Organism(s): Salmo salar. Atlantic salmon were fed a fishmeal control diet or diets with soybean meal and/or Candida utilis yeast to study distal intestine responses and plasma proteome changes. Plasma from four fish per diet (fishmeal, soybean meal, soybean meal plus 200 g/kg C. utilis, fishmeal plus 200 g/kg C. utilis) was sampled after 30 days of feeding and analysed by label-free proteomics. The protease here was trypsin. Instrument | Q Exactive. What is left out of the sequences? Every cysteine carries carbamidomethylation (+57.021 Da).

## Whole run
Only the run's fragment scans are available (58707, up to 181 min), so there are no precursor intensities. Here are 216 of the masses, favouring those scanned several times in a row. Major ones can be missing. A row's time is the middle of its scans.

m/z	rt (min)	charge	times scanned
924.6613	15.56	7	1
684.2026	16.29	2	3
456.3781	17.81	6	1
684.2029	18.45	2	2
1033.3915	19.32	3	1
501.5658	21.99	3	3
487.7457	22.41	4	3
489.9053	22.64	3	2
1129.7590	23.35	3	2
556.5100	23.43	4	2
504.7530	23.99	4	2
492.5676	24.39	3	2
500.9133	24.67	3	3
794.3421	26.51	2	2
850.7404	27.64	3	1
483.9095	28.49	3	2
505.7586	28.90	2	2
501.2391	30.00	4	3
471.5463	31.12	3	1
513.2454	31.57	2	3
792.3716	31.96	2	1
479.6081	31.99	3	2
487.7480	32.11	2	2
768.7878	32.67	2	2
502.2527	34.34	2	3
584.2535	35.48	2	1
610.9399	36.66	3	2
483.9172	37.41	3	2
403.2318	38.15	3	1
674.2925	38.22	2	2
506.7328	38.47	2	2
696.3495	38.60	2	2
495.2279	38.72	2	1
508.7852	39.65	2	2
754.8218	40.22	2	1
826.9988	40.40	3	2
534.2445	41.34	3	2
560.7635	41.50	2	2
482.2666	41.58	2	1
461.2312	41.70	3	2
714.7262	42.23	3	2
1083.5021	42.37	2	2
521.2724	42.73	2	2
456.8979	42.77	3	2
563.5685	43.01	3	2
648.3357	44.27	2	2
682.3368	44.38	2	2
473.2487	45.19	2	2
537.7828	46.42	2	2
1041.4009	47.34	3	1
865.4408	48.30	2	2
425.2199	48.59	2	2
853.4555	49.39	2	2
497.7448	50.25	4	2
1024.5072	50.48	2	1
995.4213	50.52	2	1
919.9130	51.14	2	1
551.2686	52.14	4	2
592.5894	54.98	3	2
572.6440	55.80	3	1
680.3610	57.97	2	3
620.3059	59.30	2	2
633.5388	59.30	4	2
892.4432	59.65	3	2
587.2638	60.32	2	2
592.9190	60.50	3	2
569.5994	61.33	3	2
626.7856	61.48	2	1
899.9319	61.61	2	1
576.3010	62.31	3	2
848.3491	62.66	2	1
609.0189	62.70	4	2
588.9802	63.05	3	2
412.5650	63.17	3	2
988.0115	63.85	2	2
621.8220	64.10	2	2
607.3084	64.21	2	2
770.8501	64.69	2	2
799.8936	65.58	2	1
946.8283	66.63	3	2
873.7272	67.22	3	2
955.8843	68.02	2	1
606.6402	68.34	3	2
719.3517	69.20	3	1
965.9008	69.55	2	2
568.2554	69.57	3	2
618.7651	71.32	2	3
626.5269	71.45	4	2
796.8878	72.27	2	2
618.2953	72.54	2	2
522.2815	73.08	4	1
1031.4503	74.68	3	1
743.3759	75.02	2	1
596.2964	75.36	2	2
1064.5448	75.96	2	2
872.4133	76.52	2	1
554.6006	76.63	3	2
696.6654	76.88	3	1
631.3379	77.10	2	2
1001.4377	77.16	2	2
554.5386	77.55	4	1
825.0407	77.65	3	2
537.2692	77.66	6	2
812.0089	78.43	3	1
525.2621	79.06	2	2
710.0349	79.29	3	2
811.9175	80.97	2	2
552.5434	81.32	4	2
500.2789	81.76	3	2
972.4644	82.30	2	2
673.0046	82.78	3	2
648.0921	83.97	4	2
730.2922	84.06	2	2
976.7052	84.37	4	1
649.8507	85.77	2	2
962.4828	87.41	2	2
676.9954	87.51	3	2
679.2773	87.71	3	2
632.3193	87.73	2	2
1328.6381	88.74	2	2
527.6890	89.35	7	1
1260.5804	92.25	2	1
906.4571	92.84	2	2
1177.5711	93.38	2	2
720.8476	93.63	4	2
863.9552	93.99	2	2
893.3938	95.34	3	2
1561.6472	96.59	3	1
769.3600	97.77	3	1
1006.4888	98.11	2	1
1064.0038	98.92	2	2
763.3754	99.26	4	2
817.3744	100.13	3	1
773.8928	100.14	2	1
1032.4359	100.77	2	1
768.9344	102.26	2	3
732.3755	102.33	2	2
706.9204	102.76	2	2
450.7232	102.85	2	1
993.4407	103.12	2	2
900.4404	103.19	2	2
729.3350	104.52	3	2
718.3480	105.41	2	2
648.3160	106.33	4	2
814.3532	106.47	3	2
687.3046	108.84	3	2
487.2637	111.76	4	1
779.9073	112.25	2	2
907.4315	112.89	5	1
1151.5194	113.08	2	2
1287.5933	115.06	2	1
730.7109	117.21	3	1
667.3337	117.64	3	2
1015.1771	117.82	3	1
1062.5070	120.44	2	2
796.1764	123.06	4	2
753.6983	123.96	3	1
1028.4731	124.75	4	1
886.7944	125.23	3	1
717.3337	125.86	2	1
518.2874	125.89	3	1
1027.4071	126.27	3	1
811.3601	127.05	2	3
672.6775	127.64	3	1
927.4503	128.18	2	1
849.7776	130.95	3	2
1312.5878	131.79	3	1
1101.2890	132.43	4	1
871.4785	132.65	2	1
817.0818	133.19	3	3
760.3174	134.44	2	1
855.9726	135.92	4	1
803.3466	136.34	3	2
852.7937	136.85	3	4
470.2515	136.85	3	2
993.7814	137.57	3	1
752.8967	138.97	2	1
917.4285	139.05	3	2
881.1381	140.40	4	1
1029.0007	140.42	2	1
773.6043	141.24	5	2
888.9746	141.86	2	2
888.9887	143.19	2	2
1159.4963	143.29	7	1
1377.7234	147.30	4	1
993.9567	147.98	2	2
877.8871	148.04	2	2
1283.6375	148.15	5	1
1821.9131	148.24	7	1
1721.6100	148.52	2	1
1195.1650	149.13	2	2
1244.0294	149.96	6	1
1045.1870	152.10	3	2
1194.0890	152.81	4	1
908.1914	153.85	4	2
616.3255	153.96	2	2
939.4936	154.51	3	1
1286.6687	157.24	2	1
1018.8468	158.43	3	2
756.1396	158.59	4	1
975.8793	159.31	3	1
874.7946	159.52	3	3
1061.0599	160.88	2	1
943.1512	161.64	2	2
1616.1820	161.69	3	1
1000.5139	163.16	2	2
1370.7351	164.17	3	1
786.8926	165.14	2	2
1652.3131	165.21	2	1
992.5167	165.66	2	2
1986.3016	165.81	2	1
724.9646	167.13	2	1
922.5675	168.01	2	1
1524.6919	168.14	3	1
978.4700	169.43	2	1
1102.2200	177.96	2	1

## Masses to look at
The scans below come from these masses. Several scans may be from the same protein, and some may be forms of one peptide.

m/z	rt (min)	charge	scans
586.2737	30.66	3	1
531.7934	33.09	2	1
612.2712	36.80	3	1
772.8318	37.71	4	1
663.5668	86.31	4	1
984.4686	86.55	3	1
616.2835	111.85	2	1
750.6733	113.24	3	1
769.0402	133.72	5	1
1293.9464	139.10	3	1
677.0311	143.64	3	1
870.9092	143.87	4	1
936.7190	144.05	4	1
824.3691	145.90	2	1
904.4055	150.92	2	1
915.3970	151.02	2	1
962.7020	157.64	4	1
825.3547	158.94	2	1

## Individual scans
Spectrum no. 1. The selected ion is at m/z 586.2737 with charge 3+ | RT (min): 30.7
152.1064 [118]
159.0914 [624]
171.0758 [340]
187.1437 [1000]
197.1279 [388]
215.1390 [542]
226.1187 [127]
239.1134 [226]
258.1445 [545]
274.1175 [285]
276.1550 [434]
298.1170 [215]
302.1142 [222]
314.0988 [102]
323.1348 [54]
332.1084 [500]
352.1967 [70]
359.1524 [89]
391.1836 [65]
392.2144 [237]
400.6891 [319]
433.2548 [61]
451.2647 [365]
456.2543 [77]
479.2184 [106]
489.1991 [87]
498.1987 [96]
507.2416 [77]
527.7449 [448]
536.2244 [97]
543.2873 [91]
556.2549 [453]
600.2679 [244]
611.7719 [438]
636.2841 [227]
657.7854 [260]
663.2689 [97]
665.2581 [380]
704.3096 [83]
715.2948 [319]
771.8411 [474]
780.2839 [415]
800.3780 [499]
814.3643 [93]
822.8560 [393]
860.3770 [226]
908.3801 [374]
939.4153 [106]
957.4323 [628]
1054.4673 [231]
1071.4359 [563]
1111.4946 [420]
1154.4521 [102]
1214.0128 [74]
Possible identities:
1. LTLDDKYKDNCDEK: 0.99
From: Pyruvate kinase (pk, B5DGU1)
Interpreted peaks: 187.1437: a_2; 197.1279: b_2-18; 215.1390: b_2; 258.1445: y_2-18; 276.1550: y_2; 391.1836: y_3; 536.2244: y_8^2; 600.2679: y_9^2; 657.7854: y_10^2; 665.2581: y_5; 715.2948: y_11^2; 771.8411: y_12^2; 780.2839: y_6; 908.3801: y_7; 1071.4359: y_8
Probably mixed in: TDDWQGPPSHEDGSTK, charge 3, m/z 586.25; its peaks: 332.1084: b_3; 392.2144: y_4; 507.2416: y_5; 636.2841: y_6; 860.3770: y_8; 957.4323: y_9; 1111.4946: y_11

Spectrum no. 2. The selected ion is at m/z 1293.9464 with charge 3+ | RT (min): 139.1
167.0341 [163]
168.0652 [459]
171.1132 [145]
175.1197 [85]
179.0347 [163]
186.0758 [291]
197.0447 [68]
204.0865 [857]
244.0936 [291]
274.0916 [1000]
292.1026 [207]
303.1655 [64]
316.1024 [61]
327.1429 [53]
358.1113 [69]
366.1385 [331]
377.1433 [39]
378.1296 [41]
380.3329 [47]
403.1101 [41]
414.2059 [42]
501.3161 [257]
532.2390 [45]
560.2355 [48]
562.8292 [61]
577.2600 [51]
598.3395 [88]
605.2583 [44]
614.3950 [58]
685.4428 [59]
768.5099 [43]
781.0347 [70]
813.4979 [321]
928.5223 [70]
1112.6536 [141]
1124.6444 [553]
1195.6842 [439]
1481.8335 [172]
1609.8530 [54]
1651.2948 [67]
Possible identities:
1. GIDQYSYDGDDFLAFDDVTMQWVAPVDQALPTKR picked at isotope +3: 0.85
2. GIDQYSYDGDDFLAFDDVTMQ[+0.9840]WVAPVDQALPTKR picked at isotope +2: 0.05
Deamidation and a 13C precursor both add about 1 Da.
From: MHC class I antigen (Sasa-ZBA, D0UGE1)
Interpreted peaks, taking the likeliest candidate: 171.1132: b_2; 175.1197: y_1; 378.1296: DDF internal; 403.1101: DGDD internal; 414.2059: b_4; 501.3161: y_4; 560.2355: b_5-17; 562.8292: y_10^2; 577.2600: b_5; 598.3395: y_11^2; 614.3950: y_5; 685.4428: y_6; 813.4979: y_7; 928.5223: y_8; 1124.6444: y_10; 1195.6842: y_11

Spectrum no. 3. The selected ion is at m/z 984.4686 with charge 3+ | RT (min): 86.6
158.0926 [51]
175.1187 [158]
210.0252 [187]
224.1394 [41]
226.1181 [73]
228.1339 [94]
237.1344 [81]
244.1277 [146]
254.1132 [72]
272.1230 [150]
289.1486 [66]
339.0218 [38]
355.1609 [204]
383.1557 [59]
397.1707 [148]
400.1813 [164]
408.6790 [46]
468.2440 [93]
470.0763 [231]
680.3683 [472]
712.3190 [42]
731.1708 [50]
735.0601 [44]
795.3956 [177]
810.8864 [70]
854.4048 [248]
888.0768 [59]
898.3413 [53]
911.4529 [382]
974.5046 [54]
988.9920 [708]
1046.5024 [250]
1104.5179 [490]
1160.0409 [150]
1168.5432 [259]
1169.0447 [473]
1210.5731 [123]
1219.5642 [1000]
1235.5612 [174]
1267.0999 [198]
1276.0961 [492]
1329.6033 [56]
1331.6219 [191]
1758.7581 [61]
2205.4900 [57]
Possible identities:
1. N[+0.9840]GVQLTEDDGVLSTGARPNNDDTYQIR picked at isotope +2: 0.90
From: MHC class I antigen (Sasa-ZBA, D0UGE1)
Interpreted peaks: 158.0926: y_1-17; 175.1187: y_1; 228.1339: VQ internal; 244.1277: a_3; 254.1132: b_3-18; 272.1230: b_3; 383.1557: b_4-17; 400.1813: b_4; 680.3683: y_5; 795.3956: y_6; 810.8864: y_14^2; 854.4048: y_15^2; 988.9920: y_18^2; 1046.5024: y_19^2; 1168.5432: y_21^2; 1169.0447: y_21^2+i; 1235.5612: y_10; 1267.0999: y_23-17^2; 1329.6033: b_13

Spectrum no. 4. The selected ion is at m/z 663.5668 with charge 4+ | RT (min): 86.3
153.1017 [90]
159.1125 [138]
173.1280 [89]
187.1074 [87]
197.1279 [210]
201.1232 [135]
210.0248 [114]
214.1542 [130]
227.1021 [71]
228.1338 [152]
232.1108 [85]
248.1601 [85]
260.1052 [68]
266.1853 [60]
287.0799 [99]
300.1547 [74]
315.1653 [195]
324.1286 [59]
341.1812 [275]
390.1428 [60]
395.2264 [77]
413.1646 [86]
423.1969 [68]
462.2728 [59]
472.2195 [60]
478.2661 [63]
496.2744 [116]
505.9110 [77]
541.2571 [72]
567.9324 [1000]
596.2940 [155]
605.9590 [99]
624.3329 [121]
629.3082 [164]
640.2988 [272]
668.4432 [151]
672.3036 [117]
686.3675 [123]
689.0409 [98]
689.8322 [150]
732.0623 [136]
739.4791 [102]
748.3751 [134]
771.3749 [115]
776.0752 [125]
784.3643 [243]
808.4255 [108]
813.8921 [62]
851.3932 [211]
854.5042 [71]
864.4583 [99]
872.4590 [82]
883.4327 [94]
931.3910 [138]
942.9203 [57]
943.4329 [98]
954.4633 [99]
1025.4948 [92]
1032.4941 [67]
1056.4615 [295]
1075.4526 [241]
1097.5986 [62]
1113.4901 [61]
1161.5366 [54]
Possible identities:
1. ISVQIPEADKDMYECSVSHAMLK: 0.90
From: MHC class I antigen (Sasa-ZBA, D0UGE1)
Interpreted peaks: 173.1280: a_2; 201.1232: b_2; 462.2728: y_4; 686.3675: y_6; 872.4590: y_8; 942.9203: y_16^2; 1032.4941: y_9; 1161.5366: y_10

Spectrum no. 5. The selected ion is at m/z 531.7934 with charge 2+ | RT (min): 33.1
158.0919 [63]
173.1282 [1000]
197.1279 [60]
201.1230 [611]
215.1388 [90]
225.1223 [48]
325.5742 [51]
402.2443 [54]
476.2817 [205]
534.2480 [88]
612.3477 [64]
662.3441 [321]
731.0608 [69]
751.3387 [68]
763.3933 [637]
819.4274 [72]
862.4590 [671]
Possible identities:
1. TVVTADTVTR: 0.90
From: Short neurotoxin 8 (ly6d, A0A1S3T1G5)
Interpreted peaks: 158.0919: y_1-17; 173.1282: a_2; 201.1230: b_2; 476.2817: y_4; 662.3441: y_6; 763.3933: y_7; 862.4590: y_8

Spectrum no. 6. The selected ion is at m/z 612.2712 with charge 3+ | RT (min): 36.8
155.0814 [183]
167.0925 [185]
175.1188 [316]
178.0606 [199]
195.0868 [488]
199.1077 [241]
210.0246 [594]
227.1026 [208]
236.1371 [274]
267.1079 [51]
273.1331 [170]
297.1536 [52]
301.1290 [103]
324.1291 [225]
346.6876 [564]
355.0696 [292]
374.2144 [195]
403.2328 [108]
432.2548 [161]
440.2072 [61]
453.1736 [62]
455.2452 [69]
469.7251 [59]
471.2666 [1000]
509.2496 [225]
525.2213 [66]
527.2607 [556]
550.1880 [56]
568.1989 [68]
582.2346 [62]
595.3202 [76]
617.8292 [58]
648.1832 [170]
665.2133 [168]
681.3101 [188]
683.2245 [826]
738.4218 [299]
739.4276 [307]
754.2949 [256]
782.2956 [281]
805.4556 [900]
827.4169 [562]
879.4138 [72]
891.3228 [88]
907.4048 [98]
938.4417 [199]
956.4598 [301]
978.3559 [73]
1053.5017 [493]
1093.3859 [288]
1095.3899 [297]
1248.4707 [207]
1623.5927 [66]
Possible identities:
1. GHEEDDVPEFH[+15.9949]SHGVK: 0.35
2. GHEEDDVPEFHSH[+15.9949]GVK: 0.35
The peaks do not settle the modification site.
From: Fibrinogen alpha chain (LOC106578169, A0A1S3N9Y0), if the peptide is right
Interpreted peaks, taking the likeliest candidate: 167.0925: a_2; 195.0868: b_2; 324.1291: b_3; 453.1736: b_4; 469.7251: y_8-18^2; 525.2213: FH[+15.9949]SH internal; 527.2607: y_9^2; 550.1880: b_5-18; 568.1989: b_5; 665.2133: b_6-18; 683.2245: b_6; 754.2949: a_7; 782.2956: b_7; 827.4169: y_7; 938.4417: y_8-18; 956.4598: y_8; 1053.5017: y_9

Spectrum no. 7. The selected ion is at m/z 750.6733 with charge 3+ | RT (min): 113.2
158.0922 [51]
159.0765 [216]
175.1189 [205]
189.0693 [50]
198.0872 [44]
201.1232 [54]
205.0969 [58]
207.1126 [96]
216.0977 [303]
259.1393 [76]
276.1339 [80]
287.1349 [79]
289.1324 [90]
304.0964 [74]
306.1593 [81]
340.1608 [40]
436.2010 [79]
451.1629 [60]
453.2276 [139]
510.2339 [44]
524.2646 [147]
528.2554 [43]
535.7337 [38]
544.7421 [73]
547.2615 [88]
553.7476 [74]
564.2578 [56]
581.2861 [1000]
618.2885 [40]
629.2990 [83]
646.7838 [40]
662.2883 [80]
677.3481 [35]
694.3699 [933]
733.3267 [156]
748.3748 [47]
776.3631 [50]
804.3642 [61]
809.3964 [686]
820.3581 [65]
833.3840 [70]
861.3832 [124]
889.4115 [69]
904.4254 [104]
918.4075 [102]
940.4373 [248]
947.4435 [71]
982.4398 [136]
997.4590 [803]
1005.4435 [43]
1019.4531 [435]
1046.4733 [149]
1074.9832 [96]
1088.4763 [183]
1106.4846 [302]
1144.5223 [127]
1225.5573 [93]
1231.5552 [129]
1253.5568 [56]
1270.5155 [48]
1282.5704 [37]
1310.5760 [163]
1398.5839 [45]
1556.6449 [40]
Possible identities:
1. TGGAADRFGADSFGMDLGAFMR: 0.99
From: Fibrinogen alpha chain (LOC106578169, A0A1S3N9Y0)
Interpreted peaks: 158.0922: y_1-17; 159.0765: b_2; 175.1189: y_1; 189.0693: GM internal; 198.0872: b_3-18; 205.0969: FG internal; 216.0977: b_3; 259.1393: a_4; 276.1339: FGA internal; 287.1349: b_4; 289.1324: y_2-17; 304.0964: GMD internal; 306.1593: y_2; 340.1608: b_5-18; 436.2010: y_3-17; 451.1629: FGMD internal; 453.2276: y_3; 510.2339: b_11^2; 524.2646: y_4; 544.7421: b_12-18^2; 553.7476: b_12^2; 564.2578: y_5-17; 581.2861: y_5; 629.2990: b_7; 646.7838: b_14-18^2; 677.3481: y_6-17; 694.3699: y_6; 748.3748: a_8; 776.3631: b_8; 809.3964: y_7; 833.3840: b_9; 889.4115: y_16^2; 904.4254: b_10; 940.4373: y_8; 982.4398: y_18^2; 997.4590: y_9; 1019.4531: b_11; 1046.4733: y_20^2; 1074.9832: y_21^2; 1088.4763: b_12-18; 1106.4846: b_12; 1144.5223: y_10; 1225.5573: a_13; 1231.5552: y_11; 1253.5568: b_13; 1310.5760: b_14; 1556.6449: b_16

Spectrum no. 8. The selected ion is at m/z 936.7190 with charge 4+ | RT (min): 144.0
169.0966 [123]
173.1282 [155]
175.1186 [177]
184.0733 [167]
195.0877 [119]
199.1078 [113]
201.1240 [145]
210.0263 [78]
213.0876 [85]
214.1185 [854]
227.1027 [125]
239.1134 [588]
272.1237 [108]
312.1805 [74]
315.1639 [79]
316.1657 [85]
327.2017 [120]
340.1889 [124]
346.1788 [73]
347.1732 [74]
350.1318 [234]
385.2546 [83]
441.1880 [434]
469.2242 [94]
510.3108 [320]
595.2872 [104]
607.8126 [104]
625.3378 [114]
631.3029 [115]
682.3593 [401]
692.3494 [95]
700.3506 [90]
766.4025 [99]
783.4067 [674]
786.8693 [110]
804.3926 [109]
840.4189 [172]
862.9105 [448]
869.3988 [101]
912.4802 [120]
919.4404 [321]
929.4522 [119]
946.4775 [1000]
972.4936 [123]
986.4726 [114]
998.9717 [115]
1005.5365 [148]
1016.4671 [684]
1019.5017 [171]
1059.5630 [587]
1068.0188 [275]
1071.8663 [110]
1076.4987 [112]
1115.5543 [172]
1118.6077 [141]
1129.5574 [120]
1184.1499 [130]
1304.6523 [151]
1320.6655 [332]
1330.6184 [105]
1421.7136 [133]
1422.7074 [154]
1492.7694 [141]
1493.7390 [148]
Possible identities:
1. VNLSFDFPFYGHFLHDLTVATGGFIYTGDVVHR picked at isotope +2: 0.90
From: Plexin domain-containing protein 2 isoform X1 (LOC106578707, A0A1S3NDV5)
Interpreted peaks: 175.1186: y_1; 214.1185: b_2; 272.1237: GDV internal; 312.1805: y_2; 315.1639: NLS internal; 316.1657: y_8^3; 327.2017: b_3; 350.1318: SFD internal; 510.3108: y_4; 625.3378: y_5; 682.3593: y_6; 783.4067: y_7; 929.4522: y_8-17; 946.4775: y_8; 1059.5630: y_9; 1320.6655: y_12; 1421.7136: y_13; 1422.7074: y_13+i; 1492.7694: y_14

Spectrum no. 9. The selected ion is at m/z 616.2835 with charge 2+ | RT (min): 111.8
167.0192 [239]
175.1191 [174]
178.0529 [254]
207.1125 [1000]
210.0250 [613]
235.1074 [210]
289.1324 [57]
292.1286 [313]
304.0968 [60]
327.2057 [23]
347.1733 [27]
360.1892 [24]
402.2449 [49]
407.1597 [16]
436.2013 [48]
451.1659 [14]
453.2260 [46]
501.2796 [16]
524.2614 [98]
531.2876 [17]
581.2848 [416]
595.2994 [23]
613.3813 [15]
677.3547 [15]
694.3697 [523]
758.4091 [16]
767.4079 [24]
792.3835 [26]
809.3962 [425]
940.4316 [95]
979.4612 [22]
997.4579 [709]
Relative to scan 7, the neutral mass is about 1018.45 Da lighter. Recurring here: scan 7's y_1, y_3, y_4, y_5, y_6, y_7, y_8 and y_9. Moved by the same mass: that scan's b_13 to 235.1074 (b_2 here), b_14 to 292.1286 (b_3 here).
Possible identities:
1. SFGMDLGAFMR: 0.99
From: Fibrinogen alpha chain (LOC106578169, A0A1S3N9Y0)
Interpreted peaks: 175.1191: y_1; 207.1125: a_2; 235.1074: b_2; 289.1324: y_2-17; 292.1286: b_3; 304.0968: GMD internal; 436.2013: y_3-17; 451.1659: FGMD internal; 453.2260: y_3; 524.2614: y_4; 581.2848: y_5; 694.3697: y_6; 809.3962: y_7; 940.4316: y_8; 997.4579: y_9

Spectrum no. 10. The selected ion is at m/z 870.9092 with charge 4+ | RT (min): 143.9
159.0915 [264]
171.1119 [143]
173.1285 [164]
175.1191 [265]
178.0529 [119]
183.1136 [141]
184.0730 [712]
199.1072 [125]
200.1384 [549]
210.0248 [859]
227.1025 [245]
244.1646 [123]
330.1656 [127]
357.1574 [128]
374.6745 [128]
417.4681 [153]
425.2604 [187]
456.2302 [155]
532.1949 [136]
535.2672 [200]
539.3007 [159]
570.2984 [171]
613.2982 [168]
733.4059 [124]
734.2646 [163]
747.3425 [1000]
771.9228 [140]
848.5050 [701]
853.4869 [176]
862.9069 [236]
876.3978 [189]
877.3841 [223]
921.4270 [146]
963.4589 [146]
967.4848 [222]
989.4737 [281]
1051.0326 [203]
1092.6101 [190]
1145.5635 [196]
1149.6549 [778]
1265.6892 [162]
Possible identities:
1. NLGGASVWTLDMDDFSGAFCADGPFPLVNHLR picked at isotope +1: 0.55
From: chitinase (chia.1, A0A1S3P6P2), if the peptide is right
Interpreted peaks: 159.0915: imm(W); 175.1191: y_1; 200.1384: a_2; 330.1656: TLD internal; 425.2604: y_3; 539.3007: y_4; 848.5050: y_7; 1092.6101: y_9; 1149.6549: y_10

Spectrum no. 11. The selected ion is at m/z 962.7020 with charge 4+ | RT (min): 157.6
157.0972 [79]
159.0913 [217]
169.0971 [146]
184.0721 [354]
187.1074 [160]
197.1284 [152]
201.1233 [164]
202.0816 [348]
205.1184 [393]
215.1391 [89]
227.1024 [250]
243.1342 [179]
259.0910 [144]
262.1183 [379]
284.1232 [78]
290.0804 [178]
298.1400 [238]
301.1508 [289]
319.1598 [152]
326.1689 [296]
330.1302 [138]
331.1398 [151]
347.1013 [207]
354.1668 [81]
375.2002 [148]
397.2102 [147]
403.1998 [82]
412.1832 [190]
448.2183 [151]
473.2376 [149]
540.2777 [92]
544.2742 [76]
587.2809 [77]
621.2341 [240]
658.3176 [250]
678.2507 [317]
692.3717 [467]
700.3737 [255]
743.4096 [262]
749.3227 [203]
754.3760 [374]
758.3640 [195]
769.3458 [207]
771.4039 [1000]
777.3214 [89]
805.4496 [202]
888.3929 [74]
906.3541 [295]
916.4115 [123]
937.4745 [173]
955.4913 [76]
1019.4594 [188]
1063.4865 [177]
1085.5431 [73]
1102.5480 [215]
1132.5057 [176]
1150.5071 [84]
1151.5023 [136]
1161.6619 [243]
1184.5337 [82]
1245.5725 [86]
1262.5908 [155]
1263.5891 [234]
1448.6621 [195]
Possible identities:
1. APEVFNLPSFCEGVELEEAPEGQKNDFFSLFNSV picked at isotope +1: 0.85
From: Ependymin-1 (EPD1, B5X8W5)
Interpreted peaks: 169.0971: b_2; 187.1074: y_2-18; 205.1184: y_2; 284.1232: PEG internal; 298.1400: b_3; 301.1508: y_3-18; 319.1598: y_3; 326.1689: PEV internal; 330.1302: EEA internal; 347.1013: CEG internal; 375.2002: FNL internal; 397.2102: b_4; 412.1832: PEGQ internal; 448.2183: y_4-18; 473.2376: PEVF internal; 540.2777: PEGQK internal; 544.2742: b_5; 587.2809: PEVFN internal; 621.2341: PSFCE internal; 658.3176: b_6; 678.2507: PSFCEG internal; 743.4096: a_7; 754.3760: b_7-17; 771.4039: b_7; 937.4745: b_9-18; 955.4913: b_9; 1085.5431: b_10-17; 1102.5480: b_10; 1245.5725: b_11-17; 1262.5908: b_11; 1263.5891: b_11+i; 1448.6621: b_13

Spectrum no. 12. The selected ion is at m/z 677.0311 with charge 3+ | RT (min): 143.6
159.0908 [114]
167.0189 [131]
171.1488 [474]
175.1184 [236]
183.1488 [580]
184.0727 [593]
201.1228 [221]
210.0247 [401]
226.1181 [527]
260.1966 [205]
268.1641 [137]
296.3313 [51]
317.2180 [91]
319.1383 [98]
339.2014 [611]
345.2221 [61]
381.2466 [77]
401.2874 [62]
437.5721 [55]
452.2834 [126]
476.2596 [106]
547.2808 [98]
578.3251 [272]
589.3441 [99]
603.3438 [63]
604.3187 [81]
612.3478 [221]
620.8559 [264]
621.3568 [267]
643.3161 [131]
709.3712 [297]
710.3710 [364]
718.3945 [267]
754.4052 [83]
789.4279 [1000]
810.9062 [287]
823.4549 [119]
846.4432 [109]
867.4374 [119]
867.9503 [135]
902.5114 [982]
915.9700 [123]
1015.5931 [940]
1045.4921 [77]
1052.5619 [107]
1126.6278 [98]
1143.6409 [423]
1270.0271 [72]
Possible identities:
1. VVPLGLNTYDLIMNFGIK with a sodium ion in place of a proton (+21.982 Da); the site is not settled: 0.40
From: Secreted phosphoprotein 24 (spp2, Q710A1), if the peptide is right
Interpreted peaks: 171.1488: a_2; 260.1966: y_2; 317.2180: y_3; 578.3251: y_5; 709.3712: y_6; 810.9062: y_14^2; 867.4374: y_15^2; 915.9700: y_16^2

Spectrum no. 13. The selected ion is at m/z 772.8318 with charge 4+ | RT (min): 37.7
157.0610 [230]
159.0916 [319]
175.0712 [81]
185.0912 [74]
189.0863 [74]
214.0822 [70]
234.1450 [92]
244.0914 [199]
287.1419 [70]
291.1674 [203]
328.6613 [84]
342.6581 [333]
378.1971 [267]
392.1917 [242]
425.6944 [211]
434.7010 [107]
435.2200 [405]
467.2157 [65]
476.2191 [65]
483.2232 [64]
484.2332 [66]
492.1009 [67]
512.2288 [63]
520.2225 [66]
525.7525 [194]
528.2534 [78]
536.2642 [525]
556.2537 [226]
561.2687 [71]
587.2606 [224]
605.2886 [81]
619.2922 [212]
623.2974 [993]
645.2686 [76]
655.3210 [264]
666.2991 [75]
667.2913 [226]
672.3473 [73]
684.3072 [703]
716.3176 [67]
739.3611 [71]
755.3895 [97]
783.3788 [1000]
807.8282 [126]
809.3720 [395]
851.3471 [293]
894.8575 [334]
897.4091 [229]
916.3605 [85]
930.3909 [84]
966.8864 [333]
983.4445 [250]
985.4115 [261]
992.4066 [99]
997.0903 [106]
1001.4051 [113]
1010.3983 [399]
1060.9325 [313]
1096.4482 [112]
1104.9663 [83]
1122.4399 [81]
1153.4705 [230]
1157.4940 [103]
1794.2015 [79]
Possible identities: no confident match

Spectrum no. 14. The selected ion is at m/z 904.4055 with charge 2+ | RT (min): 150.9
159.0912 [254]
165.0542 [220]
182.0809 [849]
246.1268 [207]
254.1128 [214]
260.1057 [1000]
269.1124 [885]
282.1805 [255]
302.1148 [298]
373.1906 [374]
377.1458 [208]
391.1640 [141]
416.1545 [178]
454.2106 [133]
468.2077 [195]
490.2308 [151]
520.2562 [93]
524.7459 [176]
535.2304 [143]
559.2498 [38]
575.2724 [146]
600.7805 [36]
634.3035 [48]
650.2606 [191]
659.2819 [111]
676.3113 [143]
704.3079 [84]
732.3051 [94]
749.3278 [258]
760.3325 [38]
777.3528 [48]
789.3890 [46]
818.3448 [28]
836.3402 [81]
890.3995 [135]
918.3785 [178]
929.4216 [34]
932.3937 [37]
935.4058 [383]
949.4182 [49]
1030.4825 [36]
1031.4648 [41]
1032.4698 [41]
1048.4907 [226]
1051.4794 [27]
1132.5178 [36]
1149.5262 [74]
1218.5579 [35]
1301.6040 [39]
Possible identities:
1. VCIFNDWLTSTMASY: 0.99
From: Trypsin-1 (P35031)
Interpreted peaks: 159.0912: imm(W); 182.0809: y_1; 260.1057: b_2; 269.1124: y_2; 302.1148: DW internal; 373.1906: b_3; 377.1458: FND internal; 391.1640: STMA internal; 416.1545: NDW internal; 490.2308: IFND internal; 520.2562: b_4; 535.2304: CIFN internal; 634.3035: b_5; 732.3051: b_6-17; 749.3278: b_6; 918.3785: b_7-17; 935.4058: b_7; 1030.4825: b_8-18; 1031.4648: b_8-17; 1032.4698: b_8-17+i; 1048.4907: b_8; 1132.5178: b_9-17; 1149.5262: b_9; 1218.5579: b_10-18

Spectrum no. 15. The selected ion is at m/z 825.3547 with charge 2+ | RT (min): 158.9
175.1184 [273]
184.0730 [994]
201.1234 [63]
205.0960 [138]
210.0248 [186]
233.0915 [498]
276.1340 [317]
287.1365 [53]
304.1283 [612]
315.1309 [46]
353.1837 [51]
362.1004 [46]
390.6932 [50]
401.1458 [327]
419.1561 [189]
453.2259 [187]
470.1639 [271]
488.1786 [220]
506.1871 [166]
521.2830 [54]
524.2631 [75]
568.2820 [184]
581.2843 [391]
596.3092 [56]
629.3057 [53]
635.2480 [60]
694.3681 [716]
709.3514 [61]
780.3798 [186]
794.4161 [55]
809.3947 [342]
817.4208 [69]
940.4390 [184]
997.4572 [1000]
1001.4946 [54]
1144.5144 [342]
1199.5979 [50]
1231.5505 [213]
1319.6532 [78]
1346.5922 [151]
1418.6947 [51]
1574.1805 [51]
Against scan 9, this peptide measures about 418.14 Da heavier. The peaks in common include that scan's y_1, y_3, y_4, y_5, y_6, y_7, y_8 and y_9.
Possible identities:
1. [+27.9949]-FGADSFGMDLGAFMR: 0.85
From: Fibrinogen alpha chain (LOC106578169, A0A1S3N9Y0)
Interpreted peaks: 175.1184: y_1; 205.0960: a_2; 233.0915: b_2; 276.1340: a_3; 304.1283: b_3; 401.1458: b_4-18; 419.1561: b_4; 453.2259: y_3; 488.1786: b_5-18; 506.1871: b_5; 524.2631: y_4; 581.2843: y_5; 635.2480: b_6-18; 694.3681: y_6; 809.3947: y_7; 940.4390: y_8; 997.4572: y_9; 1144.5144: y_10; 1231.5505: y_11; 1346.5922: y_12

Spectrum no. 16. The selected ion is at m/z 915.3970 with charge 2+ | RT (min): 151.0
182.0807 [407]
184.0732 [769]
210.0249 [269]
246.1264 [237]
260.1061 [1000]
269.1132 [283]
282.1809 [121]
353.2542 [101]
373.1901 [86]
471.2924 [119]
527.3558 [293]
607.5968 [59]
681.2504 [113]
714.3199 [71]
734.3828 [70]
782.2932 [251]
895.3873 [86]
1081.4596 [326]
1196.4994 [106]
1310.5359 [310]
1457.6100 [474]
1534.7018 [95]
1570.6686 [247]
Possible identities: no peptide assigned

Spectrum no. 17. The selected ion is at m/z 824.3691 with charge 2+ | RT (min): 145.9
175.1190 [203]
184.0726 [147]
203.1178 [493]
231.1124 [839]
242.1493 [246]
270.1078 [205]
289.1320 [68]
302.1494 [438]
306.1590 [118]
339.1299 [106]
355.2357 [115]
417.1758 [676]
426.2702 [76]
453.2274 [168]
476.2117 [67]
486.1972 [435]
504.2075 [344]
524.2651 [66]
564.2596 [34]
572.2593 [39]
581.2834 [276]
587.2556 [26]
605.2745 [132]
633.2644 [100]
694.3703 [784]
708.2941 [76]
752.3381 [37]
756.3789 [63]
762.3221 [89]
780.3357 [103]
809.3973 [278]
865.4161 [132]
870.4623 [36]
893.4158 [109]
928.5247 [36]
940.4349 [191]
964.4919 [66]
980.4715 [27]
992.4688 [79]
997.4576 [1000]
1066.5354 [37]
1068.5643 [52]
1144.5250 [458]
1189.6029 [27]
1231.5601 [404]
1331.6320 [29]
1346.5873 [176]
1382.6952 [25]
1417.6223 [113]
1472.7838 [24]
Against scan 15, this peptide measures about 1.97 Da lighter. Recurring here: that scan's y_5, y_6, y_7, y_8, y_9, y_10, y_11 and y_12. Moved by the same mass: scan 15's b_3 to 302.1494, b_4 to 417.1758, b_5 to 504.2075.
Possible identities:
1. [+26.0157]-FGADSFGMDLGAFMR: 0.90
From: Fibrinogen alpha chain (LOC106578169, A0A1S3N9Y0)
Interpreted peaks: 175.1190: y_1; 203.1178: a_2; 231.1124: b_2; 242.1493: LGA internal; 289.1320: y_2-17; 302.1494: b_3; 306.1590: y_2; 417.1758: b_4; 453.2274: y_3; 476.2117: a_5; 486.1972: b_5-18; 504.2075: b_5; 524.2651: y_4; 564.2596: y_5-17; 581.2834: y_5; 633.2644: b_6-18; 694.3703: y_6; 708.2941: b_7; 809.3973: y_7; 940.4349: y_8; 997.4576: y_9; 1144.5250: y_10; 1231.5601: y_11; 1346.5873: y_12; 1417.6223: y_13

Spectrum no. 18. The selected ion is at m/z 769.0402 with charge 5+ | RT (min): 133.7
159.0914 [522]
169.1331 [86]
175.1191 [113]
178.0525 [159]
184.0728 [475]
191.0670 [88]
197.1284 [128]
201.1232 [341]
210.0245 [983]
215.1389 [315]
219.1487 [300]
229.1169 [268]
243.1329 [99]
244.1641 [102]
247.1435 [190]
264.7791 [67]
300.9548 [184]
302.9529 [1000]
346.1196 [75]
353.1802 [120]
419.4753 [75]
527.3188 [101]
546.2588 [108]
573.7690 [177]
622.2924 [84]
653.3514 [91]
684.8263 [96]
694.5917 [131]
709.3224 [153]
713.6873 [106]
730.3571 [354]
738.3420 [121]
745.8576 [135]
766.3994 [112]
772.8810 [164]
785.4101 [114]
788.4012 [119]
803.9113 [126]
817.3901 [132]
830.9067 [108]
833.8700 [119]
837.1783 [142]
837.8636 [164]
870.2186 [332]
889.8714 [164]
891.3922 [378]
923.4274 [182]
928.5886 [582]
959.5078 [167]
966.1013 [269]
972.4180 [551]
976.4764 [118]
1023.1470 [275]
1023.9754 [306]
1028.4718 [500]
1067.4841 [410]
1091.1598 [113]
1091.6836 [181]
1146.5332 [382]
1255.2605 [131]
Possible identities:
1. ELMESEVEGGGLVLTLHLPRPPLSNIKPVLLLAFR picked at isotope +3: 0.55
From: Anti-mullerian hormone (E3UBG7), if the peptide is right
Interpreted peaks: 175.1191: y_1; 215.1389: a_2; 243.1329: b_2; 928.5886: y_8; 966.1013: y_17^2; 1091.1598: y_19^2

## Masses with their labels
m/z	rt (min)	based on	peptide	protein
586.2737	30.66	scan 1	LTLDDKYKDNCDEK	Pyruvate kinase (B5DGU1)
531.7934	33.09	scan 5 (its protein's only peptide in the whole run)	TVVTADTVTR	ly6d (rests on one peptide)
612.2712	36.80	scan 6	GHEEDDVPEFH[+15.9949]SHGVK (only a guess)	Fibrinogen alpha chain (A0A1S3N9Y0), if the peptide is right
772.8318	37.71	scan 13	not assigned	-
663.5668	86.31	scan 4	ISVQIPEADKDMYECSVSHAMLK	Sasa-ZBA
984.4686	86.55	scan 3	N[+0.9840]GVQLTEDDGVLSTGARPNNDDTYQIR picked at isotope +2	Sasa-ZBA
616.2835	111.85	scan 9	SFGMDLGAFMR	Fibrinogen alpha chain (A0A1S3N9Y0)
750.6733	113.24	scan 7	TGGAADRFGADSFGMDLGAFMR	Fibrinogen alpha chain (A0A1S3N9Y0)
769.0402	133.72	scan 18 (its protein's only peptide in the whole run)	ELMESEVEGGGLVLTLHLPRPPLSNIKPVLLLAFR picked at isotope +3 (uncertain)	Anti-mullerian hormone (E3UBG7), if the peptide is right (rests on one peptide)
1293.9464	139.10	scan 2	GIDQYSYDGDDFLAFDDVTMQWVAPVDQALPTKR picked at isotope +3	Sasa-ZBA
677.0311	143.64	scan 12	VVPLGLNTYDLIMNFGIK and a sodium ion in place of a proton (+21.982 Da), position not fixed by the fragments (only a guess)	spp2, if the peptide is right
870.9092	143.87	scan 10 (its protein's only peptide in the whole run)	NLGGASVWTLDMDDFSGAFCADGPFPLVNHLR picked at isotope +1 (uncertain)	chia.1, if the peptide is right (rests on one peptide)
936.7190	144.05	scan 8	VNLSFDFPFYGHFLHDLTVATGGFIYTGDVVHR picked at isotope +2	Plexin domain-containing protein 2 isoform X1 (A0A1S3NDV5)
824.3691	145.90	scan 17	[+26.0157]-FGADSFGMDLGAFMR	Fibrinogen alpha chain (A0A1S3N9Y0)
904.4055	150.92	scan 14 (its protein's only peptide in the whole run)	VCIFNDWLTSTMASY	Trypsin-1 (P35031) (rests on one peptide)
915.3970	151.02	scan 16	not assigned	-
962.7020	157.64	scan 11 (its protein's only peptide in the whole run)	APEVFNLPSFCEGVELEEAPEGQKNDFFSLFNSV picked at isotope +1	EPD1 (rests on one peptide)
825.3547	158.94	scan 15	[+27.9949]-FGADSFGMDLGAFMR	Fibrinogen alpha chain (A0A1S3N9Y0)

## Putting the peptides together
- Scans 2, 3 and 4: 3 peptides of MHC class I antigen (Sasa-ZBA, D0UGE1). These scans cover residues 138-171 and 249-298 of its 346 residues.
- Scans 7, 9, 15 and 17: 3 peptides of Fibrinogen alpha chain (LOC106578169, A0A1S3N9Y0). These scans cover residues 446-467 of its 503 residues. Scan 6 may belong here too.